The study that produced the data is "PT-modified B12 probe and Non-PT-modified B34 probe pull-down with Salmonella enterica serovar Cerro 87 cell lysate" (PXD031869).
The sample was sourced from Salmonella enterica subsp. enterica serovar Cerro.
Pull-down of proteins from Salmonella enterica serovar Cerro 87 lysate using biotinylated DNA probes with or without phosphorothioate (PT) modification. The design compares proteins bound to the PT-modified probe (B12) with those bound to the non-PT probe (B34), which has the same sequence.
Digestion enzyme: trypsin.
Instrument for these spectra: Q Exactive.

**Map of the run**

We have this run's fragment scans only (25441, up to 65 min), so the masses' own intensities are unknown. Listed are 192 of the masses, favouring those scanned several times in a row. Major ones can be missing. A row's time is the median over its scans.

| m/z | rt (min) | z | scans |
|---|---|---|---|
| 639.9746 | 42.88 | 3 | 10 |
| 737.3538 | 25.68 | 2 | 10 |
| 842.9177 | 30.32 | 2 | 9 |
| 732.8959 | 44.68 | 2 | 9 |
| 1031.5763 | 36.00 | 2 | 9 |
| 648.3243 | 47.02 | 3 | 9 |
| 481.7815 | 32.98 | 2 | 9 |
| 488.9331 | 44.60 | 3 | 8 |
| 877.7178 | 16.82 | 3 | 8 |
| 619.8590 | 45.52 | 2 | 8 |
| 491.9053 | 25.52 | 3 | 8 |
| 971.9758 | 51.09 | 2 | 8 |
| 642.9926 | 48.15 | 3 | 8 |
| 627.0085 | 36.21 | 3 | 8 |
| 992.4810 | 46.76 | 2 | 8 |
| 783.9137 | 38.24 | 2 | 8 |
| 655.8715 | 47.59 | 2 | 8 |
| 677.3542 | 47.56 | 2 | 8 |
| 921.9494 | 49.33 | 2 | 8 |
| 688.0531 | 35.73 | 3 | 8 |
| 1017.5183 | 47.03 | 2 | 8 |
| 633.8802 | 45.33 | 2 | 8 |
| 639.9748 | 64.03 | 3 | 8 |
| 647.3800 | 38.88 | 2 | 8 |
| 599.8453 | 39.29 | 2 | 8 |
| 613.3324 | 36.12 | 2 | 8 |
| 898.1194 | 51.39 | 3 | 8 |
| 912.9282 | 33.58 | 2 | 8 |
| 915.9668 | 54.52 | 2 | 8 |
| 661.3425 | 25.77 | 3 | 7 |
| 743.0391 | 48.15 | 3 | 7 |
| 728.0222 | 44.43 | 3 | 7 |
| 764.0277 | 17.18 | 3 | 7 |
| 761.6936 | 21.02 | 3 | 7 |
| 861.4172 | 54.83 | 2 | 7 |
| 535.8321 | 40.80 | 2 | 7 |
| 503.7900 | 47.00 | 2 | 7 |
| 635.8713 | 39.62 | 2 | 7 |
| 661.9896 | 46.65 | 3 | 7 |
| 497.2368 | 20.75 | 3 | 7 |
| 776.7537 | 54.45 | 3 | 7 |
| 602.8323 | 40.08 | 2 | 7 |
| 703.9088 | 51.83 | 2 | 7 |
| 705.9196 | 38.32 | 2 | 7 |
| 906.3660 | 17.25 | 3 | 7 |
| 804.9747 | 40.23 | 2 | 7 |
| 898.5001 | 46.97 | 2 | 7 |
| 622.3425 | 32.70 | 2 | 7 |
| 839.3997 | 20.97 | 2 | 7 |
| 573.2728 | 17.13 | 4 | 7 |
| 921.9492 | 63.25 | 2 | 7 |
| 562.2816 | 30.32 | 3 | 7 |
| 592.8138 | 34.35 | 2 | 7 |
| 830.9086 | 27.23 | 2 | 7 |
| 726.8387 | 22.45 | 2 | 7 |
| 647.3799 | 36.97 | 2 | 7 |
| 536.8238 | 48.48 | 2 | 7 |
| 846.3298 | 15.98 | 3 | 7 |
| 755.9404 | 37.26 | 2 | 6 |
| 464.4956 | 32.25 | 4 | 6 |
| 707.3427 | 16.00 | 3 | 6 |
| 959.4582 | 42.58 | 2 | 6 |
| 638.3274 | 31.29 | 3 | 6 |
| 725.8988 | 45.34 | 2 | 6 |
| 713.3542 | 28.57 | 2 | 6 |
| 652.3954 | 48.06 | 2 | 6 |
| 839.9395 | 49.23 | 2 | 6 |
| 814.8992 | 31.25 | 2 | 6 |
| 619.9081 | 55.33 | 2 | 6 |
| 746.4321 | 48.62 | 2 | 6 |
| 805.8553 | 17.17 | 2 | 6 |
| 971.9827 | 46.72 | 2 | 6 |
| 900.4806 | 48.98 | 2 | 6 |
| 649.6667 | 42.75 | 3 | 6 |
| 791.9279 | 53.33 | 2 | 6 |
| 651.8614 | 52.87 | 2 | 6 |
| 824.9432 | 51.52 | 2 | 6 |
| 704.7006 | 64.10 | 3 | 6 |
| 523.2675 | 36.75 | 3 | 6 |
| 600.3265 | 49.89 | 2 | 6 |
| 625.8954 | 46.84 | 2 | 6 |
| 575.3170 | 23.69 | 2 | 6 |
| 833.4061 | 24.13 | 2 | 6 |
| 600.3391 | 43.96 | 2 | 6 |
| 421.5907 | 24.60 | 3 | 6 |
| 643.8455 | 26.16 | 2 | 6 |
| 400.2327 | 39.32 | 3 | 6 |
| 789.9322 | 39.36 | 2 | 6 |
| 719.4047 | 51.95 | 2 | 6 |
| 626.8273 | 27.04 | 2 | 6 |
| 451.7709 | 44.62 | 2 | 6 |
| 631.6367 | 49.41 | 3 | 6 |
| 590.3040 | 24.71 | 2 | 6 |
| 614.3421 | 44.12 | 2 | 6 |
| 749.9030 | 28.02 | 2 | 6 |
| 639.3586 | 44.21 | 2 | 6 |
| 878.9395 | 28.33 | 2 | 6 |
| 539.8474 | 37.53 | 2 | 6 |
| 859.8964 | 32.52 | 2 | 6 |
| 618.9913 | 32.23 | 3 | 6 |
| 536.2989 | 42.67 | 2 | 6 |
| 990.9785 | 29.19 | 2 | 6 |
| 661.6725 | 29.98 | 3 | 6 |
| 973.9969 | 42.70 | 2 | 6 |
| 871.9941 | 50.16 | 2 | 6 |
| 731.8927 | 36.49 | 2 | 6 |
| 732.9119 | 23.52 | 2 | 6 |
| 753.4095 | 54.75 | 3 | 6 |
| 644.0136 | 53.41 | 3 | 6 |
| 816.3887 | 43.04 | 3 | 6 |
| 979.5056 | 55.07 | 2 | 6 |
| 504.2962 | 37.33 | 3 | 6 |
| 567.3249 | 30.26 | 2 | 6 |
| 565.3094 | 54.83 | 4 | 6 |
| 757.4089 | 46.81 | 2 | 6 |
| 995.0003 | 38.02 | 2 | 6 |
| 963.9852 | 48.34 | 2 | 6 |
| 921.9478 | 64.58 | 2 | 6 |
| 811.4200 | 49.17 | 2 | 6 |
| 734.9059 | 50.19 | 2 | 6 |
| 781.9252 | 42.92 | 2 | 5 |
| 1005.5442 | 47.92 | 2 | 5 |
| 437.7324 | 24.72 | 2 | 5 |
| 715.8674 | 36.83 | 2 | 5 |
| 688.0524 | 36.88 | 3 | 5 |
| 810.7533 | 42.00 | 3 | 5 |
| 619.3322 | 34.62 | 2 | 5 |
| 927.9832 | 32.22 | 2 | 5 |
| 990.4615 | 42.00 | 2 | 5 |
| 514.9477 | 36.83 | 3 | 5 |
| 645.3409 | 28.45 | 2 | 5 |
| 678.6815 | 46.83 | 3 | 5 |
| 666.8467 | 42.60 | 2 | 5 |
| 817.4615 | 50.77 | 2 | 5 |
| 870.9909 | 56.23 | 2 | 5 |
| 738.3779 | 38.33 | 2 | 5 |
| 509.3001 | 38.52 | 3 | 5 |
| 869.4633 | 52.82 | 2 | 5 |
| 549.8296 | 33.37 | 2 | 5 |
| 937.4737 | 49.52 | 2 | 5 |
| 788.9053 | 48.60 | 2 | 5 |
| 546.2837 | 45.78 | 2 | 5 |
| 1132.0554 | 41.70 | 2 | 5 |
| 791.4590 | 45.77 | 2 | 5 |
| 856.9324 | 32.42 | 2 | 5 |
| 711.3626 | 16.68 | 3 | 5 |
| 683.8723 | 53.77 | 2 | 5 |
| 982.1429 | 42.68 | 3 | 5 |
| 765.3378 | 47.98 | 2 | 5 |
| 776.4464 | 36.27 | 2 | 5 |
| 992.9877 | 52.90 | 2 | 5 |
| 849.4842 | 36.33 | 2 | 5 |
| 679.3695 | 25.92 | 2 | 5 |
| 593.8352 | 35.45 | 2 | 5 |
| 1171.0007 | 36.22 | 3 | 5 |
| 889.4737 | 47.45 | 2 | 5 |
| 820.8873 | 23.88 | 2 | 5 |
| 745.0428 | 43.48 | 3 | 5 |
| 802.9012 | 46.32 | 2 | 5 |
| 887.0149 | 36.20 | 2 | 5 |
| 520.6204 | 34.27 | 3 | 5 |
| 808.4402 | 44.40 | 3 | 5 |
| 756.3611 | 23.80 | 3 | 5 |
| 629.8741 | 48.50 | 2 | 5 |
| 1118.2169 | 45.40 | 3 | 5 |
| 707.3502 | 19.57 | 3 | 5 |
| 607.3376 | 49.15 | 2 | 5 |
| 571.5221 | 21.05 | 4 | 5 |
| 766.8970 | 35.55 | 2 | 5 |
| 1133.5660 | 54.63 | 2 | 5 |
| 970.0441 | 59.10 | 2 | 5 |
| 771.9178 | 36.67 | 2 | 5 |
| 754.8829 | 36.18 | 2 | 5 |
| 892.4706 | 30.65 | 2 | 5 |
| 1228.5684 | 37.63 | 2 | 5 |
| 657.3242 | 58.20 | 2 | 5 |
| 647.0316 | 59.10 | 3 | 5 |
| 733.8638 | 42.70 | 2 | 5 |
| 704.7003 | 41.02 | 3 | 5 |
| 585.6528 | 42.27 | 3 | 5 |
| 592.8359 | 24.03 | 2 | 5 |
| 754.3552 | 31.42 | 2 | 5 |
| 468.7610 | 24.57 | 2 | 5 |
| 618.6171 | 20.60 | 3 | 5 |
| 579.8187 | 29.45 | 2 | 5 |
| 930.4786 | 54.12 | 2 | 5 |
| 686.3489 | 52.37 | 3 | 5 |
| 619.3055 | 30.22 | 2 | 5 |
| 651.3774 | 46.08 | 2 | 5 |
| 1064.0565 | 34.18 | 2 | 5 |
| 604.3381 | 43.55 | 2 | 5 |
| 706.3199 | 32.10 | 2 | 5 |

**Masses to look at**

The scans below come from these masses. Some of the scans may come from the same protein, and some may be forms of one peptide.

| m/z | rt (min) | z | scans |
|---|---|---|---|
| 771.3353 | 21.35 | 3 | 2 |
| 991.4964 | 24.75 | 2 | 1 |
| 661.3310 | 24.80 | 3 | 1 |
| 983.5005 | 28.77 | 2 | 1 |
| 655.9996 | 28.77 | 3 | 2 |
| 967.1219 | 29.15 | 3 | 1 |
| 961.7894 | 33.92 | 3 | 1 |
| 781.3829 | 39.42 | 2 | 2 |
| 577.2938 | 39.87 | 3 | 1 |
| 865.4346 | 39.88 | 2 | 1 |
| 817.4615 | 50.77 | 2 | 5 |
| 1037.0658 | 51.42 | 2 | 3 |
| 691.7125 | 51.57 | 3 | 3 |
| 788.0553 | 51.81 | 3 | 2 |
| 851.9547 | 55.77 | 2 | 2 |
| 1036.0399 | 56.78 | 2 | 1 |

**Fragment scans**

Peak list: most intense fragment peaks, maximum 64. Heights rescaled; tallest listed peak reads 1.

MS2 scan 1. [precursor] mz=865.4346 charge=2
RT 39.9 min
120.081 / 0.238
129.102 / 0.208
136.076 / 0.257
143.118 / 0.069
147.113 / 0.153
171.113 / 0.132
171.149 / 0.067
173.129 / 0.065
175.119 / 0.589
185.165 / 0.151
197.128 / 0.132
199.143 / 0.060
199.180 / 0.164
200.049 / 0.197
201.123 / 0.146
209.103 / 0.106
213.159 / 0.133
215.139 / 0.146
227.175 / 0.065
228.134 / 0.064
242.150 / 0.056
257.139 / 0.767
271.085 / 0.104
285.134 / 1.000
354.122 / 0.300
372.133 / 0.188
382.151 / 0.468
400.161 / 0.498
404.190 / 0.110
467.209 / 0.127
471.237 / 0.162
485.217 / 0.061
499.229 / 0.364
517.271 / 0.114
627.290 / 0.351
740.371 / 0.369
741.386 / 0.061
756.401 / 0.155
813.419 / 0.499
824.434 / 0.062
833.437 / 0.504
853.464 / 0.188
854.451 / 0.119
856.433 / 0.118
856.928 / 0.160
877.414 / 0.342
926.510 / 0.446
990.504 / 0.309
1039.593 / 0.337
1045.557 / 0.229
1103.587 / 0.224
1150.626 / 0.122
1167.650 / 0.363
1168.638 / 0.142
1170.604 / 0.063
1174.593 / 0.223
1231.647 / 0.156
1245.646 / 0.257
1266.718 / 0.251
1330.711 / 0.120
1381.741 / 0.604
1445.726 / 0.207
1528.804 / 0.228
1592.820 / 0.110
Candidates:
- HFDVQLLGGM[+15.9949]VLNDR (confidence 99%)
Source protein: Protein translocase subunit SecA (secA, Q8ZRT7)
Annotation:
- 175.119: y1
- 404.190: y3
- 517.271: y4
- 877.414: y8
- 990.504: y9
- 1103.587: y10
- 1231.647: y11
- 1330.711: y12
- 1445.726: y13
- 1592.820: y14
- 285.134: b2
- 400.161: b3
- 499.229: b4
- 627.290: b5
- 740.371: b6
- 853.464: b7
- 756.401: y7-CH4SO
- 813.419: y8-CH4SO
- 926.510: y9-CH4SO
- 1039.593: y10-CH4SO
- 1167.650: y11-CH4SO
- 1266.718: y12-CH4SO
- 1381.741: y13-CH4SO
- 1528.804: y14-CH4SO
- 382.151: b3-H2O
- 257.139: a2
- 471.237: a4
- 833.437: precursor-CH4SO++
- 856.433: precursor-H2O++
- 856.928: precursor-NH3++
- 143.118: internal LG-CO
- 171.113: internal LG
- 185.165: internal VL-CO
- 199.180: internal LL-CO
- 213.159: internal VL
- 227.175: internal LL
- 228.134: internal VQ
- 242.150: internal QL
- 120.081: immonium F

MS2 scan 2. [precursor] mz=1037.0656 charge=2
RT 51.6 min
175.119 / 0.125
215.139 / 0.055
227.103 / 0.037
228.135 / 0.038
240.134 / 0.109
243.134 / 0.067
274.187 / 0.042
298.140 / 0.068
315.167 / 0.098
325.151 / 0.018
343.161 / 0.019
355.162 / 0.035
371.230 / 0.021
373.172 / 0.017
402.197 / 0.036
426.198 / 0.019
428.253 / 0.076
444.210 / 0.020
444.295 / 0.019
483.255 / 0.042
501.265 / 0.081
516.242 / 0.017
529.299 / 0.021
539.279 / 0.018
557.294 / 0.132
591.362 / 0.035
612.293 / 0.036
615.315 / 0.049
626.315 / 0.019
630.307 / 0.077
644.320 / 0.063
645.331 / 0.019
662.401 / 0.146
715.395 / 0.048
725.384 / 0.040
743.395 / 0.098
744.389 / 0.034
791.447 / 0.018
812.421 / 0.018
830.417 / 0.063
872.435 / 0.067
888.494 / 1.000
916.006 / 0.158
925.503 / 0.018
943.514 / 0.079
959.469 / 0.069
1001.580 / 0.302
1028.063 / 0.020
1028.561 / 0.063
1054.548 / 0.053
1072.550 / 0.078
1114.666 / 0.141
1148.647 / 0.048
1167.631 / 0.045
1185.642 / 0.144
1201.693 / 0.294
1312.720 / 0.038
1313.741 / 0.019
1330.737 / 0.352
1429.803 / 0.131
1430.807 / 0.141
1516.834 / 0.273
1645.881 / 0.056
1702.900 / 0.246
Candidates:
- IEKGESVESLIPEAFAVVR (confidence 99%)
Source protein: Protein translocase subunit SecA (secA, Q8ZRT7)
Annotation:
- 175.119: y1
- 274.187: y2
- 444.295: y4
- 591.362: y5
- 662.401: y6
- 791.447: y7
- 888.494: y8
- 1001.580: y9
- 1114.666: y10
- 1201.693: y11
- 1330.737: y12
- 1429.803: y13
- 1516.834: y14
- 1645.881: y15
- 1702.900: y16
- 916.006: y17++
- 243.134: b2
- 371.230: b3
- 428.253: b4
- 557.294: b5
- 644.320: b6
- 743.395: b7
- 872.435: b8
- 959.469: b9
- 1072.550: b10
- 1185.642: b11
- 1312.720: y12-H2O
- 539.279: b5-H2O
- 626.315: b6-H2O
- 725.384: b7-H2O
- 1054.548: b10-H2O
- 1167.631: b11-H2O
- 215.139: a2
- 529.299: a5
- 715.395: a7
- 1028.063: precursor-H2O++
- 1028.561: precursor-NH3++
- 227.103: internal PE
- 298.140: internal PEA
- 315.167: internal EKG
- 373.172: internal GESV
- 402.197: internal KGES
- 444.210: internal EKGE
- 516.242: internal PEAFA
- 615.315: internal PEAFAV
- 1430.807: y13 isotope

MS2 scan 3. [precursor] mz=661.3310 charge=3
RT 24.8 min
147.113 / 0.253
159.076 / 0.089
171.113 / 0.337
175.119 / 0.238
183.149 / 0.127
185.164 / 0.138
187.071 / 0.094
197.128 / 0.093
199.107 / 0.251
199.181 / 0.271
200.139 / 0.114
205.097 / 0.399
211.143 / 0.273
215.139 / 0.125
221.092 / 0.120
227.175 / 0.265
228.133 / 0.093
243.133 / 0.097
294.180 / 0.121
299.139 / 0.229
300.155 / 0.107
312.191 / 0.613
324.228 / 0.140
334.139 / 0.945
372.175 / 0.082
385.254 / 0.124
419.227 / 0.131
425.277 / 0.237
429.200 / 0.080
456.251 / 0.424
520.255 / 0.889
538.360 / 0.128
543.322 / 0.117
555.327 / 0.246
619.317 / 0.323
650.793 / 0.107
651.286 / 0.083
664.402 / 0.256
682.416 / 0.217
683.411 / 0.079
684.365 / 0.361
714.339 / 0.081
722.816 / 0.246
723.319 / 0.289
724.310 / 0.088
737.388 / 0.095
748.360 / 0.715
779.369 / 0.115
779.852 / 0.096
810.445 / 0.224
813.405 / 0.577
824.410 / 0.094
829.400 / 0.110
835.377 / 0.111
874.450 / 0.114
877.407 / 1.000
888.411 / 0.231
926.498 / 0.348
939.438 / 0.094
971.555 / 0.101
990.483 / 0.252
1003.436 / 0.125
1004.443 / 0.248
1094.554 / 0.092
Candidates:
- TPLIISGPAEDSSEM[+15.9949]YKK (confidence 99%)
Source protein: Protein translocase subunit SecA (secA, Q8ZRT7)
Annotation:
- 147.113: y1
- 714.339: y5
- 888.411: y7
- 1003.436: y8
- 650.793: y11++
- 722.816: y13++
- 779.369: y14++
- 199.107: b2
- 312.191: b3
- 425.277: b4
- 538.360: b5
- 682.416: b7
- 1094.554: b11
- 824.410: y7-CH4SO
- 939.438: y8-CH4SO
- 294.180: b3-H2O
- 664.402: b7-H2O
- 171.113: a2
- 324.228: internal PLI
- 723.319: y13++ isotope
Probable second peptide in the scan: FGEIEEVPM[+15.9949]TR (2+, m/z 662.31): y1 175.119, b2 205.097, b3 334.139, y4 520.255, y6 748.360, y7 877.407

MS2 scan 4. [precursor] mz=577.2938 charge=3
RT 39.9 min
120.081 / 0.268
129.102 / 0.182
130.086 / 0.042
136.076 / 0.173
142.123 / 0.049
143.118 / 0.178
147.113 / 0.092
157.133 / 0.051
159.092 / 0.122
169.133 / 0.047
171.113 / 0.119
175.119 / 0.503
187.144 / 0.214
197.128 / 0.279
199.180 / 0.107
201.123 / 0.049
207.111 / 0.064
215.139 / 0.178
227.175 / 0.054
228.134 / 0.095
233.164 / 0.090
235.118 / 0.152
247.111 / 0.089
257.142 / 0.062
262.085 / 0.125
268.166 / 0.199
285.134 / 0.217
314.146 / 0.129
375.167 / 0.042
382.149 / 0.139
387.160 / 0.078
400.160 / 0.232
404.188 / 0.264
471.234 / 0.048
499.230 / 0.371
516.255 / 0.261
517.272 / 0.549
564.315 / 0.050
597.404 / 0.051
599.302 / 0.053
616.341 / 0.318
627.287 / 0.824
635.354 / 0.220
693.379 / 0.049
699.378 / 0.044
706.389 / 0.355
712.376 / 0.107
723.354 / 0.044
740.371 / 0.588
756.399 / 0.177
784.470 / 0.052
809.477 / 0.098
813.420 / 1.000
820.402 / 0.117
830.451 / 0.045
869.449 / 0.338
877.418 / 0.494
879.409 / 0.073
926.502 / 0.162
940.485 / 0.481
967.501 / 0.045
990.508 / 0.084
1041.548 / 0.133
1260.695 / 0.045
Same neutral mass as scan 1, in a different charge state and at about the same time. The peaks in common include scan 1's b4, b5, b6, y1, y3, y4, y8 and y9.
Candidates:
- HFDVQLLGGM[+15.9949]VLNDR (confidence 99%)
Source protein: Protein translocase subunit SecA (secA, Q8ZRT7)
Annotation:
- 175.119: y1
- 404.188: y3
- 517.272: y4
- 616.341: y5
- 820.402: y7
- 877.418: y8
- 990.508: y9
- 285.134: b2
- 400.160: b3
- 499.230: b4
- 627.287: b5
- 314.146: b5++
- 740.371: b6
- 967.501: b9
- 387.160: y3-NH3
- 699.378: y6-CH4SO
- 756.399: y7-CH4SO
- 813.420: y8-CH4SO
- 926.502: y9-CH4SO
- 382.149: b3-H2O
- 257.142: a2
- 471.234: a4
- 712.376: a6
- 143.118: internal LG-CO
- 171.113: internal LG
- 199.180: internal LL-CO
- 227.175: internal LL
- 228.134: internal VQ
- 247.111: internal M[+15.9949]V
- 262.085: internal GGM[+15.9949]
- 375.167: internal LGGM[+15.9949]
- 120.081: immonium F

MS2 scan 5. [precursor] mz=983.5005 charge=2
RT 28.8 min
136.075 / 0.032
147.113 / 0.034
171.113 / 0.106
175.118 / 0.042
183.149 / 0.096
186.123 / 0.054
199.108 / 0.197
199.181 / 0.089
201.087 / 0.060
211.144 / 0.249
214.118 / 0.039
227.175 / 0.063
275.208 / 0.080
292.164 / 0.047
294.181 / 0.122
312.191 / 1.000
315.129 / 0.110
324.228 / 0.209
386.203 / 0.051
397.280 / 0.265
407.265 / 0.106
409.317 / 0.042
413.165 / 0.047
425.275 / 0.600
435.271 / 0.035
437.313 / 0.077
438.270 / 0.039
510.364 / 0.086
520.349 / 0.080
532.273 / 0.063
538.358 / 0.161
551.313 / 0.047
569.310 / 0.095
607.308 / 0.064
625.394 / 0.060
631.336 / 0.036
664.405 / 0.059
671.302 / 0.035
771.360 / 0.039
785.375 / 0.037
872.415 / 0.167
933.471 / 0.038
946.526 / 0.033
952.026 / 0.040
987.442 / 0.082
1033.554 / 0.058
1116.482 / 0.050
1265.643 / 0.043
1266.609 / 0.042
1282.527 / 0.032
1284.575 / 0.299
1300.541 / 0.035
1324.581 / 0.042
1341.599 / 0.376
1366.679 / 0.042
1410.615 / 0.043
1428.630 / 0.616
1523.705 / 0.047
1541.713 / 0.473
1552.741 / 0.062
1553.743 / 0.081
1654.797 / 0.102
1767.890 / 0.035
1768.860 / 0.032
Relative to scan 3, this peptide measures about 15.98 Da lighter. The peaks in common include that scan's b2, b3, b4, b5 and y1. Shifted by that mass, divided by the ion's charge: that scan's y7 to 872.415, y8 to 987.442, y14++ to 771.360.
Candidates:
- TPLIISGPAEDSSEMYKK (confidence 90%)
Source protein: Protein translocase subunit SecA (secA, Q8ZRT7)
Annotation:
- 147.113: y1
- 275.208: y2
- 438.270: y3
- 569.310: y4
- 872.415: y7
- 987.442: y8
- 1116.482: y9
- 1284.575: y11
- 1341.599: y12
- 671.302: y12++
- 1428.630: y13
- 1541.713: y14
- 771.360: y14++
- 1654.797: y15
- 1767.890: y16
- 199.108: b2
- 312.191: b3
- 425.275: b4
- 538.358: b5
- 625.394: b6
- 1324.581: y12-NH3
- 1410.615: y13-H2O
- 1523.705: y14-H2O
- 294.181: b3-H2O
- 407.265: b4-H2O
- 520.349: b5-H2O
- 664.405: b7-H2O
- 171.113: a2
- 397.280: a4
- 510.364: a5
- 183.149: internal PL-CO
- 199.181: internal LI-CO
- 211.144: internal PL
- 227.175: internal LI
- 292.164: internal YK
- 324.228: internal PLI
- 413.165: internal PAED
- 437.313: internal PLII
- 136.075: immonium Y
Probable second peptide in the scan: AENVGETTMSTTLVNGDVK (2+, m/z 983.47): b2 201.087, b3 315.129, y5 532.273, y6 631.336, y10 1033.554, y12 1265.643, y13 1366.679, y15 1552.741

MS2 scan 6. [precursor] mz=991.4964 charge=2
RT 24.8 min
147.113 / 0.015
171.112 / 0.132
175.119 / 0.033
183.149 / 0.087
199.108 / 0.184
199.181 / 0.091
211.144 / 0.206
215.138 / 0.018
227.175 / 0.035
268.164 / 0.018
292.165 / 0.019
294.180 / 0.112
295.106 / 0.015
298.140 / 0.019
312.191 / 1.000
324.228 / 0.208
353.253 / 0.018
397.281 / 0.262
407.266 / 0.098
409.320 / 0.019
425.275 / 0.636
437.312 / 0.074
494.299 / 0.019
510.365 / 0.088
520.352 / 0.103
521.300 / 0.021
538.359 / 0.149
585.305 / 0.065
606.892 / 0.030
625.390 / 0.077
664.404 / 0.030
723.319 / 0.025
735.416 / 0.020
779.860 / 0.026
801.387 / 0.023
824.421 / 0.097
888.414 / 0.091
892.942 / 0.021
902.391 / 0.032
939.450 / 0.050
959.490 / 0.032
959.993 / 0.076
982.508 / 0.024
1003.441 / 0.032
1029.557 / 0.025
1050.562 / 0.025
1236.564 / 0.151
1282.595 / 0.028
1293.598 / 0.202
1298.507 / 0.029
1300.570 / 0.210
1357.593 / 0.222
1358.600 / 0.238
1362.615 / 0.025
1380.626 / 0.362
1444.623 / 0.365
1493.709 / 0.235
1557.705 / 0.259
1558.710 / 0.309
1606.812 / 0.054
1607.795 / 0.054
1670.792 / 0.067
The same neutral mass as scan 3, in a different charge state and at about the same time. The peaks in common include that scan's b2, b3, b4, b5, y1, y7 and y8.
Candidates:
- TPLIISGPAEDSSEM[+15.9949]YKK (confidence 99%)
Source protein: Protein translocase subunit SecA (secA, Q8ZRT7)
Annotation:
- 147.113: y1
- 585.305: y4
- 801.387: y6
- 888.414: y7
- 1003.441: y8
- 1300.570: y11
- 1357.593: y12
- 1444.623: y13
- 1557.705: y14
- 1670.792: y15
- 199.108: b2
- 312.191: b3
- 425.275: b4
- 538.359: b5
- 625.390: b6
- 1293.598: y12-CH4SO
- 1380.626: y13-CH4SO
- 1493.709: y14-CH4SO
- 294.180: b3-H2O
- 407.266: b4-H2O
- 520.352: b5-H2O
- 664.404: b7-H2O
- 171.112: a2
- 397.281: a4
- 510.365: a5
- 959.490: precursor-CH4SO++
- 183.149: internal PL-CO
- 199.181: internal LI-CO
- 211.144: internal PL
- 227.175: internal LI
- 292.165: internal YK
- 298.140: internal PAE
- 324.228: internal PLI
- 437.312: internal PLII
- 1358.600: y12 isotope
- 1558.710: y14 isotope

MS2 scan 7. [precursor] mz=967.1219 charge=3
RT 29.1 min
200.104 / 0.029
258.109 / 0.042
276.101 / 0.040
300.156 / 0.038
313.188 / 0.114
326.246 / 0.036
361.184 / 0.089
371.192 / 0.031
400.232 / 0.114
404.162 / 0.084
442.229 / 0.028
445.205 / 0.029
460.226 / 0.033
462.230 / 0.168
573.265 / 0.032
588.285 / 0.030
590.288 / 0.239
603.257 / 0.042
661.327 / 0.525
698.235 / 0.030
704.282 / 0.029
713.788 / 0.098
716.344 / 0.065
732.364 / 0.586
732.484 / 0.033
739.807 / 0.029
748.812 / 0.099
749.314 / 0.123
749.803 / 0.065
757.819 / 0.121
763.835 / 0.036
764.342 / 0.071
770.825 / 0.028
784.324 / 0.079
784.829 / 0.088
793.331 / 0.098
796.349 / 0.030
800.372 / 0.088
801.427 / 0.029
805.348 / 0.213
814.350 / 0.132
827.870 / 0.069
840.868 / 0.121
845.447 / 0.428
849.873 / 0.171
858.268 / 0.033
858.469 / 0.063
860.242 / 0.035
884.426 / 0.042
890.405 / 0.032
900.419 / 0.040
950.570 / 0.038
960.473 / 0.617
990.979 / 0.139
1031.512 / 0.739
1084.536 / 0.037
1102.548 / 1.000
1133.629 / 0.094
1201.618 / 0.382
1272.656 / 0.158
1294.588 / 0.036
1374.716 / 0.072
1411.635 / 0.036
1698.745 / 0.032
Candidates:
- LAQM[+15.9949]QQLSHQDDDTAVAADLAAQTGER (confidence 99%)
Source protein: a variant or close relative of Protein translocase subunit SecA (secA, Q8ZRT7)
Annotation:
- 361.184: y3
- 462.230: y4
- 590.288: y5
- 661.327: y6
- 732.364: y7
- 845.447: y8
- 960.473: y9
- 1031.512: y10
- 1102.548: y11
- 1201.618: y12
- 1272.656: y13
- 313.188: b3
- 460.226: b4
- 588.285: b5
- 716.344: b6
- 1411.635: b12
- 763.835: b13++
- 814.350: b14++
- 1698.745: b15
- 849.873: b15++
- 445.205: y4-NH3
- 573.265: y5-NH3
- 1084.536: y11-H2O
- 805.348: b14-H2O++
- 840.868: b15-H2O++
- 890.405: b16-H2O++
- 200.104: internal AQ
- 258.109: internal AAD
- 276.101: internal QM[+15.9949]
- 300.156: internal ADL
- 371.192: internal AADL
- 404.162: internal QM[+15.9949]Q

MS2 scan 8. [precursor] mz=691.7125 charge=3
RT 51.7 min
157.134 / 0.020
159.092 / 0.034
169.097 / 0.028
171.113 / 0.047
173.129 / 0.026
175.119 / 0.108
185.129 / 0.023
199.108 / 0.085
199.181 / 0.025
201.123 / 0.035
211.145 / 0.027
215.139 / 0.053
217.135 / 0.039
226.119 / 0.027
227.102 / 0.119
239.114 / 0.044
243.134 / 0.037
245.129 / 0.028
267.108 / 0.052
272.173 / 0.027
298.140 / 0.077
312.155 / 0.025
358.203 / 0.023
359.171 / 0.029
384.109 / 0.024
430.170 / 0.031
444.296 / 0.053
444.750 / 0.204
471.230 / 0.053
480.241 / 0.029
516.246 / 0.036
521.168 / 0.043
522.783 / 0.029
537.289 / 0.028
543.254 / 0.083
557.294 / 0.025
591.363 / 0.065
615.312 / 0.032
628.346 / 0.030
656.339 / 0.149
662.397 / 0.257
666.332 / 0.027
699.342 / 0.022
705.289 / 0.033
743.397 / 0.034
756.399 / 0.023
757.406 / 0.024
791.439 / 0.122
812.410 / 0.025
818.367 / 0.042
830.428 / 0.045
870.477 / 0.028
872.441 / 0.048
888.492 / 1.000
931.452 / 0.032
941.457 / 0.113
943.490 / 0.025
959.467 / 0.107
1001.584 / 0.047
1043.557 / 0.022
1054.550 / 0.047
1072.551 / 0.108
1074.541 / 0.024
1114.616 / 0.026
The same neutral mass as scan 2, at another charge and at about the same time. The peaks in common include that scan's b10, y1, y4, y5, y6, y7, y8 and y9.
Candidates:
- IEKGESVESLIPEAFAVVR (confidence 99%)
Source protein: Protein translocase subunit SecA (secA, Q8ZRT7)
Annotation:
- 175.119: y1
- 444.296: y4
- 591.363: y5
- 662.397: y6
- 791.439: y7
- 888.492: y8
- 444.750: y8++
- 1001.584: y9
- 243.134: b2
- 557.294: b5
- 743.397: b7
- 872.441: b8
- 959.467: b9
- 480.241: b9++
- 1072.551: b10
- 870.477: y8-H2O
- 941.457: b9-H2O
- 471.230: b9-H2O++
- 1054.550: b10-H2O
- 215.139: a2
- 171.113: internal AV
- 173.129: internal SL-CO
- 199.108: internal PE-CO
- 201.123: internal SL
- 211.145: internal IP
- 227.102: internal PE
- 298.140: internal PEA
- 516.246: internal PEAFA
- 615.312: internal PEAFAV

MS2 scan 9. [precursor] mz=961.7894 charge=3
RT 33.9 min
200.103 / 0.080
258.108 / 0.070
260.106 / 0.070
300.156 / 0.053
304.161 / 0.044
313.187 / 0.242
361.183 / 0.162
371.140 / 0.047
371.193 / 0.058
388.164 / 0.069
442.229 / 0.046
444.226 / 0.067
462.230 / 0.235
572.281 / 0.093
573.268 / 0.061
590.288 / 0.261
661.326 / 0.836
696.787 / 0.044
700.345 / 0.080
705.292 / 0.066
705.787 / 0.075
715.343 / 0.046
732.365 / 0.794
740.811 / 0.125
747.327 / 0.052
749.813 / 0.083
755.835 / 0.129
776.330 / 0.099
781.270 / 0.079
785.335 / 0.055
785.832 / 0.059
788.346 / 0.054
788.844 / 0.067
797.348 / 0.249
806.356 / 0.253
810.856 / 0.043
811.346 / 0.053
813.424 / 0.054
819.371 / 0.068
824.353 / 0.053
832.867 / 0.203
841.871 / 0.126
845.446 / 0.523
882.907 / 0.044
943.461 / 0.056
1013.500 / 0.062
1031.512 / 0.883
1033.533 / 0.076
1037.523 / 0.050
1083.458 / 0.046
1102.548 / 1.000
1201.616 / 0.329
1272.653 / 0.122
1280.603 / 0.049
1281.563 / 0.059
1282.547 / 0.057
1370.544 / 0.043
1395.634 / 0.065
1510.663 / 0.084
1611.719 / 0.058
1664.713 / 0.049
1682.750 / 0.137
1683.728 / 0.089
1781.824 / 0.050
Compared with scan 7, the neutral mass is about 16.00 Da lighter. Shared peaks include that scan's y5, y6, y7, y8, y10, y11, y12 and y13. Moved by the same mass, divided by the ion's charge: that scan's b4 to 444.226, b5 to 572.281, b6 to 700.345, b12 to 1395.634, b13++ to 755.835.
Candidates:
- LAQMQQLSHQDDDTAVAADLAAQTGER (confidence 99%)
Source protein: a variant or close relative of Protein translocase subunit SecA (secA, Q8ZRT7)
Annotation:
- 304.161: y2
- 361.183: y3
- 462.230: y4
- 590.288: y5
- 661.326: y6
- 732.365: y7
- 845.446: y8
- 1031.512: y10
- 1102.548: y11
- 1201.616: y12
- 1272.653: y13
- 313.187: b3
- 444.226: b4
- 572.281: b5
- 700.345: b6
- 813.424: b7
- 1037.523: b9
- 1280.603: b11
- 1395.634: b12
- 1510.663: b13
- 755.835: b13++
- 1611.719: b14
- 806.356: b14++
- 1682.750: b15
- 841.871: b15++
- 1781.824: b16
- 573.268: y5-NH3
- 715.343: y7-NH3
- 1013.500: y10-H2O
- 797.348: b14-H2O++
- 832.867: b15-H2O++
- 200.103: internal AQ
- 258.108: internal AAD
- 260.106: internal QM
- 300.156: internal ADL
- 371.193: internal AADL
- 388.164: internal QMQ

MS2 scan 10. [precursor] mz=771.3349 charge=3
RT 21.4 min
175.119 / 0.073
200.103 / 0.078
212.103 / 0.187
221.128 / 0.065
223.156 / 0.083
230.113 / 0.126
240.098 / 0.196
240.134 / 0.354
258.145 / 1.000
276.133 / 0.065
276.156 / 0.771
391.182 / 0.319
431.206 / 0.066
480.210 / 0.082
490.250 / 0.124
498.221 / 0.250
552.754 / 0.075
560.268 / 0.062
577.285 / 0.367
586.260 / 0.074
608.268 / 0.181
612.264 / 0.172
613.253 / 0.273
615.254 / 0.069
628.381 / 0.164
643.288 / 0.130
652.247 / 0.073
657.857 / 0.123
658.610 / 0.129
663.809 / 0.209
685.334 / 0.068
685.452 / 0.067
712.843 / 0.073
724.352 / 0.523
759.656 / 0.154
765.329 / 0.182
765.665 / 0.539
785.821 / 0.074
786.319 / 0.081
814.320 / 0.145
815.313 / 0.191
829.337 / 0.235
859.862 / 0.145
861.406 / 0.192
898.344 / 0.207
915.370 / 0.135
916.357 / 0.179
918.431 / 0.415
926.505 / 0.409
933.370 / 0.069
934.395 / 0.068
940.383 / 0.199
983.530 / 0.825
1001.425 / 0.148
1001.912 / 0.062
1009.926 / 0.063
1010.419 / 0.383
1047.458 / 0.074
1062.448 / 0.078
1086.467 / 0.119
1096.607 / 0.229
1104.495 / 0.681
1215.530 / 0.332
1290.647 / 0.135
Candidates:
- QEKEDSDTFQGEGHFSVDEK (confidence 99%)
Source protein: Protein translocase subunit SecA (secA, Q8ZRT7)
Annotation:
- 276.156: y2
- 391.182: y3
- 490.250: y4
- 577.285: y5
- 724.352: y6
- 861.406: y7
- 431.206: y7++
- 918.431: y8
- 1047.458: y9
- 1104.495: y10
- 552.754: y10++
- 933.370: b8
- 258.145: y2-H2O
- 1086.467: y10-H2O
- 1215.530: y11-NH3
- 608.268: y11-NH3++
- 240.098: b2-H2O
- 498.221: b4-NH3
- 612.264: b5-H2O
- 613.253: b5-NH3
- 814.320: b7-H2O
- 815.313: b7-NH3
- 915.370: b8-H2O
- 916.357: b8-NH3
- 1062.448: b9-H2O
- 785.821: b14-H2O++
- 786.319: b14-NH3++
- 859.862: b15-NH3++
- 1009.926: b18-H2O++
- 1010.419: b18-NH3++
- 230.113: a2
- 765.329: precursor-H2O+++
- 765.665: precursor-NH3+++
- 276.133: internal FQ

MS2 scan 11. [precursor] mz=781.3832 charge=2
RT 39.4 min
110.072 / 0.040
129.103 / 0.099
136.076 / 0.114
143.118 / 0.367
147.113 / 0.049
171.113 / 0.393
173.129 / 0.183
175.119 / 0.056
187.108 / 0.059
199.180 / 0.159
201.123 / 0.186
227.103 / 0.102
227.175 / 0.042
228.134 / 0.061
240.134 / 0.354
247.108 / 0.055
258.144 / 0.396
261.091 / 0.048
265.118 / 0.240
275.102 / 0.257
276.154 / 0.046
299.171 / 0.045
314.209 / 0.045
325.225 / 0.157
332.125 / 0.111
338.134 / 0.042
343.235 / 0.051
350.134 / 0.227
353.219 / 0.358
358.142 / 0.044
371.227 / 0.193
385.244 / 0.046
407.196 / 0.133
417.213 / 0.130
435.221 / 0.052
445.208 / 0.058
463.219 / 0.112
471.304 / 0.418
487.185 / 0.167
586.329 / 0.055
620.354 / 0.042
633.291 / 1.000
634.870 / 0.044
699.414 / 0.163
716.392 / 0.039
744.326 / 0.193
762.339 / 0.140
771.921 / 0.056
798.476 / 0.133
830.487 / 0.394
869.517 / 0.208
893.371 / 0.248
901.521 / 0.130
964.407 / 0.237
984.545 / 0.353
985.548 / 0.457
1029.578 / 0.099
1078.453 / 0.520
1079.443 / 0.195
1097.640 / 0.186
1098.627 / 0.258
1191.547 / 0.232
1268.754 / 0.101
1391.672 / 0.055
Candidates:
- AVSLINAMEPEMEK (confidence 99%)
Source protein: Protein translocase subunit SecA (secA, Q8ZRT7)
Annotation:
- 147.113: y1
- 276.154: y2
- 407.196: y3
- 633.291: y5
- 762.339: y6
- 893.371: y7
- 964.407: y8
- 1078.453: y9
- 1191.547: y10
- 1391.672: y12
- 171.113: b2
- 258.144: b3
- 371.227: b4
- 129.103: y1-H2O
- 744.326: y6-H2O
- 240.134: b3-H2O
- 353.219: b4-H2O
- 143.118: a2
- 343.235: a4
- 173.129: internal SL-CO
- 187.108: internal VS
- 199.180: internal LI-CO
- 201.123: internal SL
- 227.103: internal EP
- 227.175: internal LI
- 228.134: internal IN
- 261.091: internal ME
- 299.171: internal INA
- 314.209: internal SLI
- 332.125: internal AME
- 358.142: internal MEP
- 487.185: internal MEPE

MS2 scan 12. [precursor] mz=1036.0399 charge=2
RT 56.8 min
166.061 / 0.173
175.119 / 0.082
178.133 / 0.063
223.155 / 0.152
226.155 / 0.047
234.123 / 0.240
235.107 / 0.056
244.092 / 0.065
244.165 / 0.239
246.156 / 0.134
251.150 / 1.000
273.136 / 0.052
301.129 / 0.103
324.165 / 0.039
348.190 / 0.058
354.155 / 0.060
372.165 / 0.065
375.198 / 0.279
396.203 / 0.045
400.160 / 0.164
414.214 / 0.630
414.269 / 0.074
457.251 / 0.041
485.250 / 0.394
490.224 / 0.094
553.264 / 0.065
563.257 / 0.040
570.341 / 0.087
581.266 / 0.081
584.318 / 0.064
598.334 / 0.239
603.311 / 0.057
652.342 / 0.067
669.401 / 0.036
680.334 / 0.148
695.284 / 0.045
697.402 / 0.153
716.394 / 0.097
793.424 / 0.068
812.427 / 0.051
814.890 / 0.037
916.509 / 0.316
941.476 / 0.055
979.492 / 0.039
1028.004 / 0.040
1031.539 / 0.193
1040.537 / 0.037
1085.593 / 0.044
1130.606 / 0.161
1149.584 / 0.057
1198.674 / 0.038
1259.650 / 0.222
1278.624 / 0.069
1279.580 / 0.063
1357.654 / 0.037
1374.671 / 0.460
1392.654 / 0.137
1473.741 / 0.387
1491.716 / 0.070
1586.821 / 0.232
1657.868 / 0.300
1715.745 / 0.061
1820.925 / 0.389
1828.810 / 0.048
Candidates:
- LHYALVDEVDSILIDEAR (confidence 99%)
Source protein: Protein translocase subunit SecA (secA, Q8ZRT7)
Annotation:
- 175.119: y1
- 246.156: y2
- 375.198: y3
- 490.224: y4
- 603.311: y5
- 716.394: y6
- 916.509: y8
- 1031.539: y9
- 1130.606: y10
- 1259.650: y11
- 1374.671: y12
- 1473.741: y13
- 1586.821: y14
- 1657.868: y15
- 1820.925: y16
- 979.492: y17++
- 251.150: b2
- 414.214: b3
- 485.250: b4
- 598.334: b5
- 697.402: b6
- 812.427: b7
- 941.476: b8
- 1040.537: b9
- 1357.654: y12-NH3
- 396.203: b3-H2O
- 223.155: a2
- 570.341: a5
- 235.107: internal YA
- 273.136: internal HY-CO
- 301.129: internal HY
- 348.190: internal YAL
- 372.165: internal HYA

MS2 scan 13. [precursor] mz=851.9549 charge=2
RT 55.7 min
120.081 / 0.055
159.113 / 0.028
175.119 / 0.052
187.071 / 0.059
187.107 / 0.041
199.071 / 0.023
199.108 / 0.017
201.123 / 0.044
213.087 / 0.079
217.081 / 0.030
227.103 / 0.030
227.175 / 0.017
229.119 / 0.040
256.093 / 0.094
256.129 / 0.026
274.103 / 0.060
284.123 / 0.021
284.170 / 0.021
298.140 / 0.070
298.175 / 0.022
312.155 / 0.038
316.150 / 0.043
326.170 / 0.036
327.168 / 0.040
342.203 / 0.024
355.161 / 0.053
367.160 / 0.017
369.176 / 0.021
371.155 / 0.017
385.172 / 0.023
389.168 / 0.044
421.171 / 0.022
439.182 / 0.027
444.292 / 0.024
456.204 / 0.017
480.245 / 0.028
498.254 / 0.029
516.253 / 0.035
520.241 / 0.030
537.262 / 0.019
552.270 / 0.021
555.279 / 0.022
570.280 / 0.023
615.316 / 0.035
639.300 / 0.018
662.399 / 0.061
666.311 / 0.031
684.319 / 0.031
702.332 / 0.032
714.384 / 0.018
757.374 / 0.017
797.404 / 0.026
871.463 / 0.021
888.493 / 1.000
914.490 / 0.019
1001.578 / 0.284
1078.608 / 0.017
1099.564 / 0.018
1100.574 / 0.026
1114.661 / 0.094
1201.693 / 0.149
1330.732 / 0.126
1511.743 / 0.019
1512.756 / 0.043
Against scan 8, this peptide measures about 370.22 Da lighter. The peaks in common include that scan's y1, y4, y6, y8 and y9. Shifted by that mass: scan 8's b5 to 187.071 (b2 here), b10 to 702.332 (b7 here).
Candidates:
- GESVESLIPEAFAVVR (confidence 99%)
Source protein: Protein translocase subunit SecA (secA, Q8ZRT7)
Annotation:
- 175.119: y1
- 444.292: y4
- 662.399: y6
- 888.493: y8
- 1001.578: y9
- 1114.661: y10
- 1201.693: y11
- 1330.732: y12
- 187.071: b2
- 274.103: b3
- 702.332: b7
- 871.463: y8-NH3
- 256.093: b3-H2O
- 355.161: b4-H2O
- 684.319: b7-H2O
- 797.404: b8-H2O
- 159.113: internal SV-CO
- 187.107: internal SV
- 199.071: internal ES-H2O
- 199.108: internal PE-CO
- 201.123: internal SL
- 217.081: internal ES
- 227.103: internal PE
- 227.175: internal LI
- 229.119: internal VE
- 298.140: internal PEA
- 316.150: internal ESV
- 615.316: internal PEAFAV
- 120.081: immonium F

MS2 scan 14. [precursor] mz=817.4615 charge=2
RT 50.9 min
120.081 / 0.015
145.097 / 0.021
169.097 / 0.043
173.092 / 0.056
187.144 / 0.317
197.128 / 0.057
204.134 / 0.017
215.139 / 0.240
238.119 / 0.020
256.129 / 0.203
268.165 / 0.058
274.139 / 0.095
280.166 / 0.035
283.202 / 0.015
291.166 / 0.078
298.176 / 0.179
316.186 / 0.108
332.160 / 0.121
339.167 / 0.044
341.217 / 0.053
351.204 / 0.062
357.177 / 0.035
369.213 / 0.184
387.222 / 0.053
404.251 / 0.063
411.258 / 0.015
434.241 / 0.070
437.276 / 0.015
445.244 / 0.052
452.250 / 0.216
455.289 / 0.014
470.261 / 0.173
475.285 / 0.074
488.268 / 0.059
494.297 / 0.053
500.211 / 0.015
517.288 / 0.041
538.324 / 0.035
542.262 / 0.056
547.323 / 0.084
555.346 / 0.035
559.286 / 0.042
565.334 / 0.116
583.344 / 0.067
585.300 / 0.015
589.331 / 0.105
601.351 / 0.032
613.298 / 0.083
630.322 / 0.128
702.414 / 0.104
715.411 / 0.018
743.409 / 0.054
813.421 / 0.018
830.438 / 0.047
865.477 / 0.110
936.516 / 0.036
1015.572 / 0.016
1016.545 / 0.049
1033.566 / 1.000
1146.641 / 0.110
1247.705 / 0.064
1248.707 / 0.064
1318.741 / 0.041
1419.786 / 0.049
Candidates:
- TLTATLPAYLNALSGK (confidence 99%)
Source protein: Protein translocase subunit SecA (secA, Q8ZRT7)
Annotation:
- 204.134: y2
- 291.166: y3
- 404.251: y4
- 475.285: y5
- 589.331: y6
- 702.414: y7
- 865.477: y8
- 936.516: y9
- 1033.566: y10
- 517.288: y10++
- 1146.641: y11
- 1247.705: y12
- 1318.741: y13
- 1419.786: y14
- 215.139: b2
- 316.186: b3
- 387.222: b4
- 488.268: b5
- 601.351: b6
- 274.139: y3-NH3
- 1016.545: y10-NH3
- 197.128: b2-H2O
- 298.176: b3-H2O
- 369.213: b4-H2O
- 470.261: b5-H2O
- 583.344: b6-H2O
- 187.144: a2
- 145.097: internal TA-CO
- 169.097: internal PA
- 173.092: internal TA
- 332.160: internal PAY
- 445.244: internal LPAY
- 559.286: internal PAYLN
- 630.322: internal PAYLNA
- 1248.707: y12 isotope

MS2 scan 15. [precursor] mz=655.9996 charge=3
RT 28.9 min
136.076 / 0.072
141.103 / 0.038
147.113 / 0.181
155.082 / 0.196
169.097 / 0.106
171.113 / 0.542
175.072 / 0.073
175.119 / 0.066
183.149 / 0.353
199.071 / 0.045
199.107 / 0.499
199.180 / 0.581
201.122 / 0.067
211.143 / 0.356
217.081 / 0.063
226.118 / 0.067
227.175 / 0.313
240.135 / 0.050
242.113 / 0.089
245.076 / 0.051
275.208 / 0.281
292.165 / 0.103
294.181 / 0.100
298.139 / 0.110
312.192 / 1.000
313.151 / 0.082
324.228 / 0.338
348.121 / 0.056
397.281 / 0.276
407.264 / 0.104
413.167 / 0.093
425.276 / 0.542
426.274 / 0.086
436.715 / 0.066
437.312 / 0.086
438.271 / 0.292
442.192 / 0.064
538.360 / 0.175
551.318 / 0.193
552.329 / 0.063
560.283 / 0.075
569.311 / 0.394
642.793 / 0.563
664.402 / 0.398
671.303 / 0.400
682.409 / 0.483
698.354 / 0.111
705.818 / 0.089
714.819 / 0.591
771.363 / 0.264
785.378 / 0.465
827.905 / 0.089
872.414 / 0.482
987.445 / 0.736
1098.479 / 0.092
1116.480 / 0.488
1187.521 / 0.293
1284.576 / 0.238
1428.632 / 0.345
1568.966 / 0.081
The same neutral mass as scan 5, at another charge and at about the same time. The peaks in common include that scan's y4, y7, y8, y9, y11, y12++, y13 and y14++.
Candidates:
- TPLIISGPAEDSSEMYKK (confidence 99%)
Source protein: Protein translocase subunit SecA (secA, Q8ZRT7)
Annotation:
- 147.113: y1
- 275.208: y2
- 438.271: y3
- 569.311: y4
- 698.354: y5
- 872.414: y7
- 436.715: y7++
- 987.445: y8
- 1116.480: y9
- 1187.521: y10
- 1284.576: y11
- 642.793: y11++
- 671.303: y12++
- 1428.632: y13
- 714.819: y13++
- 771.363: y14++
- 827.905: y15++
- 199.107: b2
- 312.192: b3
- 425.276: b4
- 538.360: b5
- 682.409: b7
- 1098.479: y9-H2O
- 705.818: y13-H2O++
- 294.181: b3-H2O
- 407.264: b4-H2O
- 664.402: b7-H2O
- 171.113: a2
- 397.281: a4
- 141.103: internal PA-CO
- 155.082: internal GP
- 169.097: internal PA
- 175.072: internal SS
- 183.149: internal PL-CO
- 199.071: internal SE-H2O
- 199.180: internal LI-CO
- 201.122: internal IS
- 211.143: internal PL
- 217.081: internal SE
- 226.118: internal GPA
- 227.175: internal LI
- 242.113: internal SGP
- 245.076: internal ED
- 292.165: internal YK
- 298.139: internal PAE
- 313.151: internal SGPA
- 324.228: internal PLI
- 348.121: internal SEM
- 413.167: internal PAED
- 437.312: internal PLII
- 136.076: immonium Y

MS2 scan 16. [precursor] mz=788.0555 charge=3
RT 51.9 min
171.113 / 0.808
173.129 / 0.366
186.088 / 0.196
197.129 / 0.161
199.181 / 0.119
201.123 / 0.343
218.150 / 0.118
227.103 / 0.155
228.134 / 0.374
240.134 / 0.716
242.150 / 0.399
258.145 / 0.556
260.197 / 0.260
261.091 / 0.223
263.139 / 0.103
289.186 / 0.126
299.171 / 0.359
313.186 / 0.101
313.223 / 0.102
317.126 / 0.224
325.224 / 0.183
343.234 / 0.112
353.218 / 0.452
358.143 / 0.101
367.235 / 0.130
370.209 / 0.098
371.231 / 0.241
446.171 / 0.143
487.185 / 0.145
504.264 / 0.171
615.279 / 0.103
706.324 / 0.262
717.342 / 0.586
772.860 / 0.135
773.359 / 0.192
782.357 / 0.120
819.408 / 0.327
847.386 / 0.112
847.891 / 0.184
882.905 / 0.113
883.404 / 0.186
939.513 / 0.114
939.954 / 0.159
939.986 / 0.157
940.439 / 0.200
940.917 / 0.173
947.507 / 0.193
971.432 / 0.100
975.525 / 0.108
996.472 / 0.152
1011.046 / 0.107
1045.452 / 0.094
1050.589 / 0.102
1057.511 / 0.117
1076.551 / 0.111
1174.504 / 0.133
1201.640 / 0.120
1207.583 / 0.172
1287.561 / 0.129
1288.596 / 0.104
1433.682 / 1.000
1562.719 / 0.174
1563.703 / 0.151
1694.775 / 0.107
Compared with scan 11, this peptide measures about 800.39 Da heavier. Shared peaks include that scan's b2, b3 and b4. Shifted by that mass: that scan's y1 to 947.507 (y8 here), y2 to 1076.551 (y9 here), y3 to 1207.583 (y10 here), y5 to 1433.682 (y12 here), y6 to 1562.719 (y13 here).
Candidates:
- AVSLINAMEPEMEKLSDDELK (confidence 99%)
Source protein: Protein translocase subunit SecA (secA, Q8ZRT7)
Annotation:
- 260.197: y2
- 504.264: y4
- 706.324: y6
- 819.408: y7
- 947.507: y8
- 1076.551: y9
- 1207.583: y10
- 1433.682: y12
- 717.342: y12++
- 1562.719: y13
- 847.386: y14++
- 882.905: y15++
- 996.472: y17++
- 171.113: b2
- 258.145: b3
- 371.231: b4
- 772.860: y13-H2O++
- 773.359: y13-NH3++
- 240.134: b3-H2O
- 353.218: b4-H2O
- 343.234: a4
- 173.129: internal SL-CO
- 186.088: internal NA
- 201.123: internal SL
- 227.103: internal EP
- 228.134: internal IN
- 261.091: internal ME
- 299.171: internal INA
- 317.126: internal NAM
- 358.143: internal MEP
- 446.171: internal NAME
- 487.185: internal MEPE
- 615.279: internal PEMEK
- 847.891: y14++ isotope
- 883.404: y15++ isotope

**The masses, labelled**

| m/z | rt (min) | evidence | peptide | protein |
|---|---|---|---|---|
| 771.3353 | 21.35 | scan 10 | QEKEDSDTFQGEGHFSVDEK | secA |
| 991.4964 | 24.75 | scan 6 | TPLIISGPAEDSSEM[+15.9949]YKK | secA |
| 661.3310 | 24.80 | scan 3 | TPLIISGPAEDSSEM[+15.9949]YKK | secA |
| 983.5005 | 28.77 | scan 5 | TPLIISGPAEDSSEMYKK | secA |
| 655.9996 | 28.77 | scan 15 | TPLIISGPAEDSSEMYKK | secA |
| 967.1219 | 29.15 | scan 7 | LAQM[+15.9949]QQLSHQDDDTAVAADLAAQTGER | a variant or close relative of secA |
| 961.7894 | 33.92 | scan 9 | LAQMQQLSHQDDDTAVAADLAAQTGER | a variant or close relative of secA |
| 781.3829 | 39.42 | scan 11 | AVSLINAMEPEMEK | secA |
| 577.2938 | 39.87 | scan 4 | HFDVQLLGGM[+15.9949]VLNDR | secA |
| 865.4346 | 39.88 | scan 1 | HFDVQLLGGM[+15.9949]VLNDR | secA |
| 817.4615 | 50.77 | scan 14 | TLTATLPAYLNALSGK | secA |
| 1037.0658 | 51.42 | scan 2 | IEKGESVESLIPEAFAVVR | secA |
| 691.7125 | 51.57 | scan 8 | IEKGESVESLIPEAFAVVR | secA |
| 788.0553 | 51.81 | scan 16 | AVSLINAMEPEMEKLSDDELK | secA |
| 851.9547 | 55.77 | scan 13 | GESVESLIPEAFAVVR | secA |
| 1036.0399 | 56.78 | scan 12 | LHYALVDEVDSILIDEAR | secA |

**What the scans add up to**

- Scans 1, 2, 3, 4, 5, 6, 7, 8, 9, 10, 11, 12, 13, 14, 15 and 16: 10 peptides of Protein translocase subunit SecA (secA, Q8ZRT7) or of its close relatives.